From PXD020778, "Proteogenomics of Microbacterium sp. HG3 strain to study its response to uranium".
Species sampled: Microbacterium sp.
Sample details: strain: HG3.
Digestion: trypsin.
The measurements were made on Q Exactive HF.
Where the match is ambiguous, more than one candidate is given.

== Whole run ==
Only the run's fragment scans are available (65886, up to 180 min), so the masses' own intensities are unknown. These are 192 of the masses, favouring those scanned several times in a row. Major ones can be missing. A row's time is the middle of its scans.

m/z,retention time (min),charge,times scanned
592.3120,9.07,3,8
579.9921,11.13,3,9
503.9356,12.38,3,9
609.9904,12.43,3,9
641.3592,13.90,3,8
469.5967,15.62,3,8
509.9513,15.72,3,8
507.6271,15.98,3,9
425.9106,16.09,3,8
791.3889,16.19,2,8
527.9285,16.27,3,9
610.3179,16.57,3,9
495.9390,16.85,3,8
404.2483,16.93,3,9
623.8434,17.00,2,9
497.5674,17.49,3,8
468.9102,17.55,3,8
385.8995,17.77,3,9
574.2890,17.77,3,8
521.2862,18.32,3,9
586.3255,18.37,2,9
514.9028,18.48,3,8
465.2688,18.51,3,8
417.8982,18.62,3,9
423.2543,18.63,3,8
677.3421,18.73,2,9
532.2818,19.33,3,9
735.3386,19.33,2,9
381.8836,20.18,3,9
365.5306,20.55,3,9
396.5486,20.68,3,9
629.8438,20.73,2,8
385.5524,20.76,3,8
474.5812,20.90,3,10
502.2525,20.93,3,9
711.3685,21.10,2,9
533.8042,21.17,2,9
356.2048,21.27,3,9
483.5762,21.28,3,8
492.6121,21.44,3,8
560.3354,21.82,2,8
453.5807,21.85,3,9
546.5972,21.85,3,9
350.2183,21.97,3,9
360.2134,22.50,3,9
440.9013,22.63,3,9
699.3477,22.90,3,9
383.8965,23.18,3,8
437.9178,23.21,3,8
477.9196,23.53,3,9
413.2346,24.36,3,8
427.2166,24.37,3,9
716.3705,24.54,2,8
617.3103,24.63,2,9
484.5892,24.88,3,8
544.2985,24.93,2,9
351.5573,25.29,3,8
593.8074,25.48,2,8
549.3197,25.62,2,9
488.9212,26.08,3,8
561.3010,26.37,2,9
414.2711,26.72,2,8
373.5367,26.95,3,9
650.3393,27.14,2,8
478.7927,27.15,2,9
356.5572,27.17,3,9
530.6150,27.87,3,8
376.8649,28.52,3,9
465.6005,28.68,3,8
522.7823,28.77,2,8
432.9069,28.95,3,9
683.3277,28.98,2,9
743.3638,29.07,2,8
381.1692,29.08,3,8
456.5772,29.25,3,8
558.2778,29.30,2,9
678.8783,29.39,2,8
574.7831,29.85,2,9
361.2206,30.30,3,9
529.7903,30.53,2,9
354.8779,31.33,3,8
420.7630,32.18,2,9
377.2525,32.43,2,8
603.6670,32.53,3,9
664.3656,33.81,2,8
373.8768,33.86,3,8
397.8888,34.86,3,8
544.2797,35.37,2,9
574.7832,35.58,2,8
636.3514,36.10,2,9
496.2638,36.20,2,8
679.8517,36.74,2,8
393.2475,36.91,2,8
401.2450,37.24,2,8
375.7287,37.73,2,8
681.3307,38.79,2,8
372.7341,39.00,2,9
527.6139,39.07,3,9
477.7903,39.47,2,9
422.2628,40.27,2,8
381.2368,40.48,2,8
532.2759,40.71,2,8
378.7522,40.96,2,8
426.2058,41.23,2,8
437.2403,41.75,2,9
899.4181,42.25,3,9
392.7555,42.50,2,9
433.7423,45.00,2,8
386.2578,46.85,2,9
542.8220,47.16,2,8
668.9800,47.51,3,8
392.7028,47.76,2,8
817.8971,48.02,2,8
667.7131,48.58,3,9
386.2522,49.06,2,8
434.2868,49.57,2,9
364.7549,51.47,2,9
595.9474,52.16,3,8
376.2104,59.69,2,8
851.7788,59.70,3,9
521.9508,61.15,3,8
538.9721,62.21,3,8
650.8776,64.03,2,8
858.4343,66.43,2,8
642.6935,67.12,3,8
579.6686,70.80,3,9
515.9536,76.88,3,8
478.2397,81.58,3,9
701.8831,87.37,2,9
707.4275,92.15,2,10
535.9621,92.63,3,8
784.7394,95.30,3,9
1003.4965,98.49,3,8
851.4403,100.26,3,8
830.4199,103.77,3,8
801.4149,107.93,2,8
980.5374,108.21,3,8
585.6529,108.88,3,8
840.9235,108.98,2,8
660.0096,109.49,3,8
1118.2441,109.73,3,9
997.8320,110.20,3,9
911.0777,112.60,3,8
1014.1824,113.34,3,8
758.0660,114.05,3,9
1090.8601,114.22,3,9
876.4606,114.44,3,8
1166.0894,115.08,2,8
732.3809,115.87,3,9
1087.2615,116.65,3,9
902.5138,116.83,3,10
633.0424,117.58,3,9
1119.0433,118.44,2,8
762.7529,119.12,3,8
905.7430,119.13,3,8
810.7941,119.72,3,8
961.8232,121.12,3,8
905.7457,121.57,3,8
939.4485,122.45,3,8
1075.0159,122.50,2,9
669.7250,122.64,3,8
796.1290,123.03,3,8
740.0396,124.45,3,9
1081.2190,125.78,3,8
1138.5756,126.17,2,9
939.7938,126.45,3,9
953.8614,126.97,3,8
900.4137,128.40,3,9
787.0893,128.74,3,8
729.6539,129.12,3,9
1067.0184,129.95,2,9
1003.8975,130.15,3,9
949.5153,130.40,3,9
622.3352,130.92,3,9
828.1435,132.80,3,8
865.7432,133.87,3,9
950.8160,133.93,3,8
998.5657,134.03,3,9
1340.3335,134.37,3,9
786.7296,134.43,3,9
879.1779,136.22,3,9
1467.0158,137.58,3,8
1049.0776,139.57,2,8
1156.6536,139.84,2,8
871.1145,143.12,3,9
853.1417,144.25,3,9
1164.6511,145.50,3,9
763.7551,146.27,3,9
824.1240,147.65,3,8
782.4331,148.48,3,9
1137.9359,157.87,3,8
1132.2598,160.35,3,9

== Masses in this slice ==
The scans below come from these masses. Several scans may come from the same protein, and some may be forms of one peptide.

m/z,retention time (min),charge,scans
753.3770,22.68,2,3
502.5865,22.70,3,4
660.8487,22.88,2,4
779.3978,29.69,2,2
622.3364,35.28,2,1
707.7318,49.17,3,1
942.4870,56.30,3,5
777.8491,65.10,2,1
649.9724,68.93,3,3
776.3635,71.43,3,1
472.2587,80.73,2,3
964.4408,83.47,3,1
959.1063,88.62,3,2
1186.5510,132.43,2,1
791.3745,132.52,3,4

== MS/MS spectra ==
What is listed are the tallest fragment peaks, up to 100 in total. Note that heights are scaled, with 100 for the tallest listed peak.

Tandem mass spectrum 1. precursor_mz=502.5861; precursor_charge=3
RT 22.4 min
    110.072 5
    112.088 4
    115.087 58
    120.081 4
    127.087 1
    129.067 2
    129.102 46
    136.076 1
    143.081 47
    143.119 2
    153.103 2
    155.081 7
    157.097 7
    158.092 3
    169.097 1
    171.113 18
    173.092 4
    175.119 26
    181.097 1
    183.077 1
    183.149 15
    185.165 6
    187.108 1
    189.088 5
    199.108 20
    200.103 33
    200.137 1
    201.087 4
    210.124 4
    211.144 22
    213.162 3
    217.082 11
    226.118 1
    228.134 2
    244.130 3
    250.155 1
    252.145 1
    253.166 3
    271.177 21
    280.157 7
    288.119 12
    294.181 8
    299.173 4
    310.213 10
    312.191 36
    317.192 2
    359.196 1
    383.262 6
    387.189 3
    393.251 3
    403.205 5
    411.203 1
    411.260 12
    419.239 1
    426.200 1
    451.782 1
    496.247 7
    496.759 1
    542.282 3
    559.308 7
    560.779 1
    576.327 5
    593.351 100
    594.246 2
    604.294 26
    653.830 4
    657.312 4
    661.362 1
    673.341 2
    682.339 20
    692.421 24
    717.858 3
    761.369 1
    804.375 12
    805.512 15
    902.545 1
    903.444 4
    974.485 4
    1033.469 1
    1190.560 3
Proposed sequence: AAGVSEAVFDRGGNR (confidence 0.99)
Protein: 50S ribosomal protein L18 (rplR, A0ACD4B450, Microbacterium maritypicum)
Explained peaks:
imm. R-NH3 112.09
a2 115.09
imm. F 120.08
b2 143.08
y1-NH3 158.09
y1 175.12
b3 200.10
internal-GVS-H2O 226.12
internal-AGV 228.13
internal-GVS 244.13
a4 271.18
y5++ 280.16
internal-SEA 288.12
b4 299.17
internal-VSEA 387.19
y4 403.21
y7++ 411.20
y5-NH3 542.28
y5 559.31
y10++ 560.78
y11++ 604.29
y12++ 653.83
y6-NH3 657.31
y13++ 682.34
y14++ 717.86
y7-NH3 804.38
y8-NH3 903.44
y9-NH3 974.49
y11-NH3 1190.56
Looks chimeric with: TPIVPAIHR (2+), giving b2 199.11, b3 312.19, b4 411.26, y5 593.35, y6 692.42

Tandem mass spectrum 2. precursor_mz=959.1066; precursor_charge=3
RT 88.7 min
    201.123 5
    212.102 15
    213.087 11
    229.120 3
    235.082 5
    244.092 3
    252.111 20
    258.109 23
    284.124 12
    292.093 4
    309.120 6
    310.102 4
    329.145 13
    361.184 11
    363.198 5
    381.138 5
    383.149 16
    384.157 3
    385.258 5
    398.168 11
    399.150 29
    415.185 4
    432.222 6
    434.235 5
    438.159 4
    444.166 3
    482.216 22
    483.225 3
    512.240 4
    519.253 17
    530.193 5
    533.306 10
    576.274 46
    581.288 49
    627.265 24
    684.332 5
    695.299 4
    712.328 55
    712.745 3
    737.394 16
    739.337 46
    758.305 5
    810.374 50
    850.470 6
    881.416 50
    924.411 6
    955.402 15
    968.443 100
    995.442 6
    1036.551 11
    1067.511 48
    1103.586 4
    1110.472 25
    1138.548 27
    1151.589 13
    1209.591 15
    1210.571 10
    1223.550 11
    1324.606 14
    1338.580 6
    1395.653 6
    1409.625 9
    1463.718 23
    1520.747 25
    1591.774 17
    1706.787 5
Proposed sequence: NHMVVMPDADIDAAADAAVSAAYGSAGER (confidence 0.99)
Protein: methylmalonate-semialdehyde dehydrogenase (CoA acylating) (F6W70_04280, A0AAD3X3M2, Microbacterium maritypicum)
Explained peaks:
internal-DI-CO 201.12
internal-PD 213.09
internal-DI 229.12
b2-NH3 235.08
b2 252.11
internal-DAA 258.11
internal-PDA 284.12
internal-DAAA 329.15
y3 361.18
b3 383.15
internal-PDAD 399.15
internal-DADI 415.19
y4 432.22
b4 482.22
y5 519.25
y6 576.27
b5 581.29
internal-PDADID 627.27
a6 684.33
b6-NH3 695.30
b6 712.33
y7 739.34
y8 810.37
y9 881.42
b8 924.41
y10 968.44
b9 995.44
y11 1067.51
b10 1110.47
y12 1138.55
y13 1209.59
b11 1223.55
y14 1324.61
b12 1338.58
y15 1395.65
b13 1409.63
Looks chimeric with: NPDAGPSQDWLGFVASTR (2+), giving b2 212.10, y3 363.20, b4 398.17, y4 434.24, y5 533.31, y7 737.39, y10 1151.59, y14 1520.75

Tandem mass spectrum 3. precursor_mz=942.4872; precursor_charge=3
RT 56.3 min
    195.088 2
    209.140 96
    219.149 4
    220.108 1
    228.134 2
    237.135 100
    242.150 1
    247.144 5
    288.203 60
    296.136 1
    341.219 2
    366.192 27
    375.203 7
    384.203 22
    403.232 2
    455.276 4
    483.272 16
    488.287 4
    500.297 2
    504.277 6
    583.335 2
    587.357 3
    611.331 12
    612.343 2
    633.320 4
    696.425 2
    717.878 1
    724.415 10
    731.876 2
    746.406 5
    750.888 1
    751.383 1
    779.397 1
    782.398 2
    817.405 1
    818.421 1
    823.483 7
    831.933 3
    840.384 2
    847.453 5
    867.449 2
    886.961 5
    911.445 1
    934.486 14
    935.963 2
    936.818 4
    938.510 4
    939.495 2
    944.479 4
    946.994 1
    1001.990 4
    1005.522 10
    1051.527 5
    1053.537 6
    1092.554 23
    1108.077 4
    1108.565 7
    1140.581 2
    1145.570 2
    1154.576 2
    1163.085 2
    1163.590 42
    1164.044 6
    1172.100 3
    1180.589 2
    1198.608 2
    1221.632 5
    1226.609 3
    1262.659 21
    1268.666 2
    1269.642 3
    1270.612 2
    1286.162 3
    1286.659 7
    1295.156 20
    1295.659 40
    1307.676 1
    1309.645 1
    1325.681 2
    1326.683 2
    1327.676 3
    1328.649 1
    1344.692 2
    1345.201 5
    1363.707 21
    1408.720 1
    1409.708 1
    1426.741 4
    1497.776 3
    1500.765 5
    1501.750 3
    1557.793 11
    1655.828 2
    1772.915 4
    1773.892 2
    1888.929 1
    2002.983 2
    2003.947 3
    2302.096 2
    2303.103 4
Proposed sequence: HVFVQLVDDSKGHTVASASTLETDLR (confidence 0.99)
Protein: 50S ribosomal protein L18 (rplR, A0ACD4B450, Microbacterium maritypicum)
Explained peaks:
internal-GH 195.09
a2 209.14
internal-VF-CO 219.15
internal-VQ 228.13
b2 237.14
internal-QL 242.15
internal-VF 247.14
y2 288.20
internal-GHT 296.14
internal-VQL 341.22
b3-H2O 366.19
internal-FVQ 375.20
b3 384.20
y3 403.23
a4 455.28
b4 483.27
internal-FVQL 488.29
y4 504.28
a5 583.34
b5 611.33
y5 633.32
b6 724.42
b13++ 731.88
y6 746.41
y14++ 750.89
y14++ isotope 751.38
y15++ 779.40
b14++ 782.40
b7 823.48
b15++ 831.93
y7 847.45
b16++ 867.45
y17++ 886.96
y8 934.49
y18-NH3++ 935.96
parent-NH3+++ 936.82
b8 938.51
y18++ 944.48
y19++ 1001.99
y9 1005.52
y20++ 1051.53
b9 1053.54
y10 1092.55
y22-H2O++ 1163.09
y11 1163.59
y22++ 1172.10
y23++ 1221.63
y12 1262.66
b11 1268.67
y24-H2O++ 1286.16
y24-NH3++ 1286.66
y24++ 1295.16
y24++ isotope 1295.66
b12-H2O 1307.68
b12 1325.68
b12 isotope 1326.68
b12 2nd isotope 1327.68
y25++ 1344.69
y25++ isotope 1345.20
y13 1363.71
y14 1500.77
y15 1557.79
y17 1772.92
y19 2002.98

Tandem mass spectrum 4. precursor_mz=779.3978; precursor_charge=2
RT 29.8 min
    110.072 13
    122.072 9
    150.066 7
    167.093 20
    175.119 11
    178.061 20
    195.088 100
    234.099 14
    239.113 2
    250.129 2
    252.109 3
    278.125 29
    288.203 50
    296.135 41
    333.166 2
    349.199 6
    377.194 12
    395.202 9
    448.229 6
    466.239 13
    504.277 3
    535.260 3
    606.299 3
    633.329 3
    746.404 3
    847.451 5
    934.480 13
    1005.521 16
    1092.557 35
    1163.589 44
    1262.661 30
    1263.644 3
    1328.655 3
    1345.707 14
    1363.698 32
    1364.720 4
Relative to scan 3, the neutral mass is about 1267.66 Da lighter. Shared peaks include scan 3's y6, y7, y8, y9, y10, y11, y12 and y13.
Proposed sequence: GHTVASASTLETDLR (confidence 0.99)
Protein: 50S ribosomal protein L18 (rplR, A0ACD4B450, Microbacterium maritypicum)
Explained peaks:
imm. H 110.07
a2 167.09
y1 175.12
b2 195.09
internal-HT 239.11
b3-H2O 278.13
y2 288.20
b3 296.14
b4-H2O 377.19
b4 395.20
b5-H2O 448.23
b5 466.24
y4 504.28
b6-H2O 535.26
b7-H2O 606.30
y6 746.40
y7 847.45
y8 934.48
y9 1005.52
y10 1092.56
y11 1163.59
y12 1262.66
y13-H2O 1345.71
y13 1363.70

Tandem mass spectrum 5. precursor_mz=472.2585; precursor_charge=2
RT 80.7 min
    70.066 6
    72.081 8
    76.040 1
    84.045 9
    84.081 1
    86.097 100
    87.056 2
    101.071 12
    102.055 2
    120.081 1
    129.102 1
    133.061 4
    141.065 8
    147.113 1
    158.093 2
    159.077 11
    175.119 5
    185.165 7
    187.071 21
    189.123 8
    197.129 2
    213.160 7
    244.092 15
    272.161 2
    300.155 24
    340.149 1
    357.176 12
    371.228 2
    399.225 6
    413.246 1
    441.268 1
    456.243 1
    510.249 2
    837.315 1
Proposed sequence: GELVLDQLG (confidence 0.99)
Protein: Uncharacterized protein (NMQ05_15555, A0ACD4B4K6, Microbacterium maritypicum)
Explained peaks:
imm. V 72.08
y1 76.04
imm. E-H2O 84.05
imm. L/I 86.10
imm. Q 101.07
imm. E 102.06
a2 159.08
internal-LV-CO 185.17
b2 187.07
y2 189.12
internal-LV 213.16
internal-DQ 244.09
a3 272.16
b3 300.16
internal-LDQ 357.18
a4 371.23
b4 399.23
internal-LVLD 441.27
internal-VLDQ 456.24

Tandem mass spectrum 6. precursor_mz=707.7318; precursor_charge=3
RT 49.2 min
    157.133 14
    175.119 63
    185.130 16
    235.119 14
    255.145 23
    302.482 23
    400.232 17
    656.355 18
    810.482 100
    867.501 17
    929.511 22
Proposed sequence: RVAILAADGVERVELEQPR (confidence 0.60)
Explained peaks:
internal-AI-CO 157.13
y1 175.12
internal-AI 185.13
y2-NH3 255.15
y3 400.23
y11++ 656.36
b8 810.48
b9 867.50

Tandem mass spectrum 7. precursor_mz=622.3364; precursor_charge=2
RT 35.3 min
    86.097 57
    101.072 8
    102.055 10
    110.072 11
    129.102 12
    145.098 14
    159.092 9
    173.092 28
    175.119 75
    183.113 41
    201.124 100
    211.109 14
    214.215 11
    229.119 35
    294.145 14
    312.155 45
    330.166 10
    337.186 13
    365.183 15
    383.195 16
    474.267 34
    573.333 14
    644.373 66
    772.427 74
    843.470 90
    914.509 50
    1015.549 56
Proposed sequence: EVTAAQAVALDR (confidence 0.99)
Protein: histidine kinase (RSA3_08995, A0A147F7M7, Microbacterium testaceum)
Explained peaks:
imm. L/I 86.10
imm. Q 101.07
a1 102.06
internal-TA-CO 145.10
internal-TA 173.09
y1 175.12
a2 201.12
b2-H2O 211.11
b2 229.12
b3-H2O 312.16
b3 330.17
b4-H2O 383.20
y4 474.27
y5 573.33
y6 644.37
y7 772.43
y8 843.47
y9 914.51
y10 1015.55

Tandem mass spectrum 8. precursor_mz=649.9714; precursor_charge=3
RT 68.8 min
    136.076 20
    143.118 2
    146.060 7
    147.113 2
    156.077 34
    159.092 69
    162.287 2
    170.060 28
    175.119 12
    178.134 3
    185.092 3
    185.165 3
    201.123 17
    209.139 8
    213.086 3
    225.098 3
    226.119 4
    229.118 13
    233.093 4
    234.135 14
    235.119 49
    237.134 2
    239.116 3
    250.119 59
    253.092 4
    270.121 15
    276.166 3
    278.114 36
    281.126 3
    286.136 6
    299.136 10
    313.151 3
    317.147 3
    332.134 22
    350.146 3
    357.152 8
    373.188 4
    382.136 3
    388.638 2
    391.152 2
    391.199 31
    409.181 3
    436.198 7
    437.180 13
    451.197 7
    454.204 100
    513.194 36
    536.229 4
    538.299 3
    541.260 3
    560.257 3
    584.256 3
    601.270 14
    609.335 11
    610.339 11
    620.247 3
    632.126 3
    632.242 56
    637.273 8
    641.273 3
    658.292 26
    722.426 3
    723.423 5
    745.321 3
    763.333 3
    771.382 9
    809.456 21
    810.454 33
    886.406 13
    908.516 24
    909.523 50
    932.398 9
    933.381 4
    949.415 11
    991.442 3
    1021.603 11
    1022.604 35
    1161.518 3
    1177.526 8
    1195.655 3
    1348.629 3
Proposed sequence: WPDHTPSQIDLGFPSNH (confidence 0.99)
Protein: methylmalonate-semialdehyde dehydrogenase (CoA acylating) (F6W70_04280, A0AAD3X3M2, Microbacterium maritypicum)
Explained peaks:
y1 156.08
imm. W 159.09
y2-NH3 253.09
y2 270.12
internal-PSN-H2O 281.13
internal-PSN 299.14
internal-PSQ 313.15
internal-PDH 350.15
y3 357.15
y4-H2O 436.20
y4-NH3 437.18
internal-PDHT 451.20
y4 454.20
b4 536.23
internal-PSQID 541.26
y5 601.27
b5 637.27
y6-NH3 641.27
y6 658.29
y7 771.38
y8 886.41
b8-NH3 932.40
b8 949.42
b10 1177.53
Looks chimeric with: NYIVSIAYVTR (2+), giving y1 175.12, y2 276.17, b2 278.11, b3 391.20, y4 538.30, y5 609.34, y7 809.46, y8 908.52, y9 1021.60

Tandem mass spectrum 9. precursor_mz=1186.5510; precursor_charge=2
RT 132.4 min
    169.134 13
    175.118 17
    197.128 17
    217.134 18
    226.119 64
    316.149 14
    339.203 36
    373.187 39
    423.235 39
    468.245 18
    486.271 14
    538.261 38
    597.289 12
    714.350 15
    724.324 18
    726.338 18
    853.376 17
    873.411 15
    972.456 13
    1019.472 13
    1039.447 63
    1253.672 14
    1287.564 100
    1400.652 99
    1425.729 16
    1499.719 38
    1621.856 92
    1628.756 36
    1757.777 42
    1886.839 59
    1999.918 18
Proposed sequence: FPQIEEEVLTFWEADDTFR (confidence 0.90)
Explained peaks:
y1 175.12
a2 217.13
internal-PQ 226.12
internal-PQI 339.20
b3 373.19
y3 423.24
internal-PQIE 468.25
b4 486.27
y4 538.26
internal-PQIEE 597.29
y6 724.32
b6-H2O 726.34
y7 853.38
b8 972.46
y8 1039.45
y10 1287.56
y11 1400.65
y12 1499.72
y13 1628.76
y14 1757.78
y15 1886.84
y16 1999.92

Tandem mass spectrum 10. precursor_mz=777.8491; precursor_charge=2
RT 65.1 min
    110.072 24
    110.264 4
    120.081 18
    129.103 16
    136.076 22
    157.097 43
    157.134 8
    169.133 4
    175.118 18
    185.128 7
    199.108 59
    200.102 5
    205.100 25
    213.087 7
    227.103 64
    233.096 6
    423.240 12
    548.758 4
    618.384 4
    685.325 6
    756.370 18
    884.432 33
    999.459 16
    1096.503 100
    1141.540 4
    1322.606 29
Proposed sequence: TMPEPDGAAFDTFR (confidence 0.99)
Explained peaks:
imm. F 120.08
y1 175.12
internal-PE-CO 199.11
internal-GAA 200.10
a2 205.10
internal-PD 213.09
internal-PE 227.10
b2 233.10
y3 423.24
y10++ 548.76
y5 685.33
y6 756.37
y8 884.43
y9 999.46
y10 1096.50
y12 1322.61

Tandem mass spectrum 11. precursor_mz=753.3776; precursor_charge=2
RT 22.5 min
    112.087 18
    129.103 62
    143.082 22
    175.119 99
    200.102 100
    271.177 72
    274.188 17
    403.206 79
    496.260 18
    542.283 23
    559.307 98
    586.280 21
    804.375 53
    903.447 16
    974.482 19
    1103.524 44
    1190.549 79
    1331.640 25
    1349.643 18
Same neutral mass as scan 1, at another charge and at about the same time. Shared peaks include scan 1's b2, b3, y1, y4 and y5.
Proposed sequence: AAGVSEAVFDRGGNR (confidence 0.99)
Protein: 50S ribosomal protein L18 (rplR, A0ACD4B450, Microbacterium maritypicum)
Explained peaks:
imm. R-NH3 112.09
b2 143.08
y1 175.12
b3 200.10
y4 403.21
y9++ 496.26
y5-NH3 542.28
y5 559.31
b7 586.28
y7-NH3 804.38
y8-NH3 903.45
y9-NH3 974.48
y10-NH3 1103.52
y11-NH3 1190.55
b14 1331.64

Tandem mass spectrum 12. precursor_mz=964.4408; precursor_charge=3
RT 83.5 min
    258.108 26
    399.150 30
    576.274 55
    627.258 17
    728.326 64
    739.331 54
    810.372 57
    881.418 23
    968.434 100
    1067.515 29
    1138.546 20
Against scan 2, this peptide measures about 16.00 Da heavier. The peaks in common include that scan's y6, y7, y8, y9, y10, y11 and y12. Moved by the same mass: that scan's b3 to 399.15, b6 to 728.33.
Proposed sequence: NHM[Oxidation]VVMPDADIDAAADAAVSAAYGSAGER (confidence 0.75) or NHMVVM[Oxidation]PDADIDAAADAAVSAAYGSAGER (confidence 0.10)
The site of the modification is ambiguous.
Protein: methylmalonate-semialdehyde dehydrogenase (CoA acylating) (F6W70_04280, A0AAD3X3M2, Microbacterium maritypicum)
Explained peaks for the leading candidate:
internal-DAA 258.11
b3 399.15
y6 576.27
b6 728.33
y7 739.33
y8 810.37
y9 881.42
y10 968.43
y11 1067.52
y12 1138.55

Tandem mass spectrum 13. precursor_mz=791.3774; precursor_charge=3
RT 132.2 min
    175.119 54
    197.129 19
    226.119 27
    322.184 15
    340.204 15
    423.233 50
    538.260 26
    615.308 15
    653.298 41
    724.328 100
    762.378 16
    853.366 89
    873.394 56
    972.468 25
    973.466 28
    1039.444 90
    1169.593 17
Same neutral mass as scan 9, in a different charge state and at about the same time. Recurring here: that scan's b8, y1, y3, y4, y6, y7 and y8.
Proposed sequence: FPQIEEEVLTFWEADDTFR (confidence 0.99)
Explained peaks:
y1 175.12
internal-PQ 226.12
y2 322.18
y3 423.23
y4 538.26
b5 615.31
y5 653.30
y6 724.33
y7 853.37
b7 873.39
b8 972.47
b8 isotope 973.47
y8 1039.44
b10-NH3 1169.59

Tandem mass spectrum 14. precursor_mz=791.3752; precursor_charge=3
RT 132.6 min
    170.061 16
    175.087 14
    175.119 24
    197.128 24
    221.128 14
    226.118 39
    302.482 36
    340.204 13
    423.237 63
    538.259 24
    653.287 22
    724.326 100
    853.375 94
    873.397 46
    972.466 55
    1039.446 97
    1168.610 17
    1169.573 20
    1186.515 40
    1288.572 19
The same precursor as scan 13 and at about the same time. Recurring here: that scan's b8, y1, y3, y4, y5, y6, y7 and y8.
Proposed sequence: FPQIEEEVLTFWEADDTFR (confidence 0.99)
Explained peaks:
y1 175.12
internal-PQ 226.12
y3 423.24
y4 538.26
y5 653.29
y6 724.33
y7 853.38
b7 873.40
b8 972.47
y8 1039.45
b10-NH3 1169.57
y9 1186.52

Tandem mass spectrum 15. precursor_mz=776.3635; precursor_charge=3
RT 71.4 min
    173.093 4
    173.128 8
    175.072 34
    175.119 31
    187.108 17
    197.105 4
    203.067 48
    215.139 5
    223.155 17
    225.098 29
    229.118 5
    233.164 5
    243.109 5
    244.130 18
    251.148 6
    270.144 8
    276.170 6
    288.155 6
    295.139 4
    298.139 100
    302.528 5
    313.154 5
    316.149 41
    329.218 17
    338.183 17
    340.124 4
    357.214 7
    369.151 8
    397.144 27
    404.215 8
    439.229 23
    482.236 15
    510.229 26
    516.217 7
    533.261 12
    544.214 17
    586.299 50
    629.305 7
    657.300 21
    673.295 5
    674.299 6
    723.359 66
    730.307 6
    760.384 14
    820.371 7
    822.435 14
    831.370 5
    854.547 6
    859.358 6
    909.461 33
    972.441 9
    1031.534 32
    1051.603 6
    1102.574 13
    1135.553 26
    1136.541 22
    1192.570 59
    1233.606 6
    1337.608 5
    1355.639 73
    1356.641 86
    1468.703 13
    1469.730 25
Proposed sequence: DSLFGDSHIYGPESVHFYTR (confidence 0.99)
Protein: methylmalonate-semialdehyde dehydrogenase (CoA acylating) (F6W70_04280, A0AAD3X3M2, Microbacterium maritypicum)
Explained peaks:
a2 175.07
y1 175.12
internal-SH-CO 197.11
b2 203.07
internal-HI-CO 223.16
internal-SH 225.10
internal-HI 251.15
y2 276.17
a3 288.16
b3-H2O 298.14
b3 316.15
internal-SHI 338.18
internal-DSH 340.12
internal-GDSH 397.14
y3 439.23
y4 586.30
y5 723.36
y6 822.44
b8 859.36
y7 909.46
b9 972.44
y9 1135.55
y10 1192.57
y11 1355.64
y11 isotope 1356.64
y12 1468.70
Looks chimeric with: SVGIIANQPSQMAGTLNIEAGEK (3+), giving b2 187.11, b3 244.13, b4 357.21, y4 404.22, y5 533.26, y7 760.38, y10 1031.53, y11 1102.57

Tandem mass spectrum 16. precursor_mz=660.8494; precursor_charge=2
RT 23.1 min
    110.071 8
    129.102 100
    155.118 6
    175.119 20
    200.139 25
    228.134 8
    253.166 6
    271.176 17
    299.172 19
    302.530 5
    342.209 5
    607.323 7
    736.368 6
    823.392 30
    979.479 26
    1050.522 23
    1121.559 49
Proposed sequence: AKAAGVSEAVFDR (confidence 0.99)
Protein: 50S ribosomal protein L18 (rplR, A0ACD4B450, Microbacterium maritypicum)
Explained peaks:
y1 175.12
b2 200.14
internal-AGV 228.13
b3-H2O 253.17
b3 271.18
internal-AAGV 299.17
b4 342.21
y5 607.32
y6 736.37
y7 823.39
y9 979.48
y10 1050.52
y11 1121.56

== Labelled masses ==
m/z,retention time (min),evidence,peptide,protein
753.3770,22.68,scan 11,AAGVSEAVFDRGGNR,rplR
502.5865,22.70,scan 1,AAGVSEAVFDRGGNR,rplR
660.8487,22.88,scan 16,AKAAGVSEAVFDR,rplR
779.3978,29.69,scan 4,GHTVASASTLETDLR,rplR
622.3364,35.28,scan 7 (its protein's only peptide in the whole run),EVTAAQAVALDR,histidine kinase (A0A147F7M7) (rests on one peptide)
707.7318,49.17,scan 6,RVAILAADGVERVELEQPR (uncertain),-
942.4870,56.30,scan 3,HVFVQLVDDSKGHTVASASTLETDLR,rplR
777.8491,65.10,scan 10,TMPEPDGAAFDTFR,-
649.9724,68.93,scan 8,WPDHTPSQIDLGFPSNH,methylmalonate-semialdehyde dehydrogenase (CoA acylating) (A0AAD3X3M2)
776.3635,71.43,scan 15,DSLFGDSHIYGPESVHFYTR,methylmalonate-semialdehyde dehydrogenase (CoA acylating) (A0AAD3X3M2)
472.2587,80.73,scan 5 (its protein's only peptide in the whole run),GELVLDQLG,Uncharacterized protein (A0ACD4B4K6) (rests on one peptide)
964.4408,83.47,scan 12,NHM[Oxidation]VVMPDADIDAAADAAVSAAYGSAGER (site uncertain),methylmalonate-semialdehyde dehydrogenase (CoA acylating) (A0AAD3X3M2)
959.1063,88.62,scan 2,NHMVVMPDADIDAAADAAVSAAYGSAGER,methylmalonate-semialdehyde dehydrogenase (CoA acylating) (A0AAD3X3M2)
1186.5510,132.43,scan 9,FPQIEEEVLTFWEADDTFR,-
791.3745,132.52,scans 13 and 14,FPQIEEEVLTFWEADDTFR,-

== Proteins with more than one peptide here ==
- Scans 1, 3, 4, 11 and 16: 4 peptides of 50S ribosomal protein L18 (rplR, A0ACD4B450, Microbacterium maritypicum). These scans cover residues 38-63 and 84-100 of its 119 residues.
- Scans 2, 8, 12 and 15: 3 peptides of methylmalonate-semialdehyde dehydrogenase (CoA acylating) (F6W70_04280, A0AAD3X3M2, Microbacterium maritypicum). These scans cover residues 251-279, 451-470 and 478-494 of its 494 residues.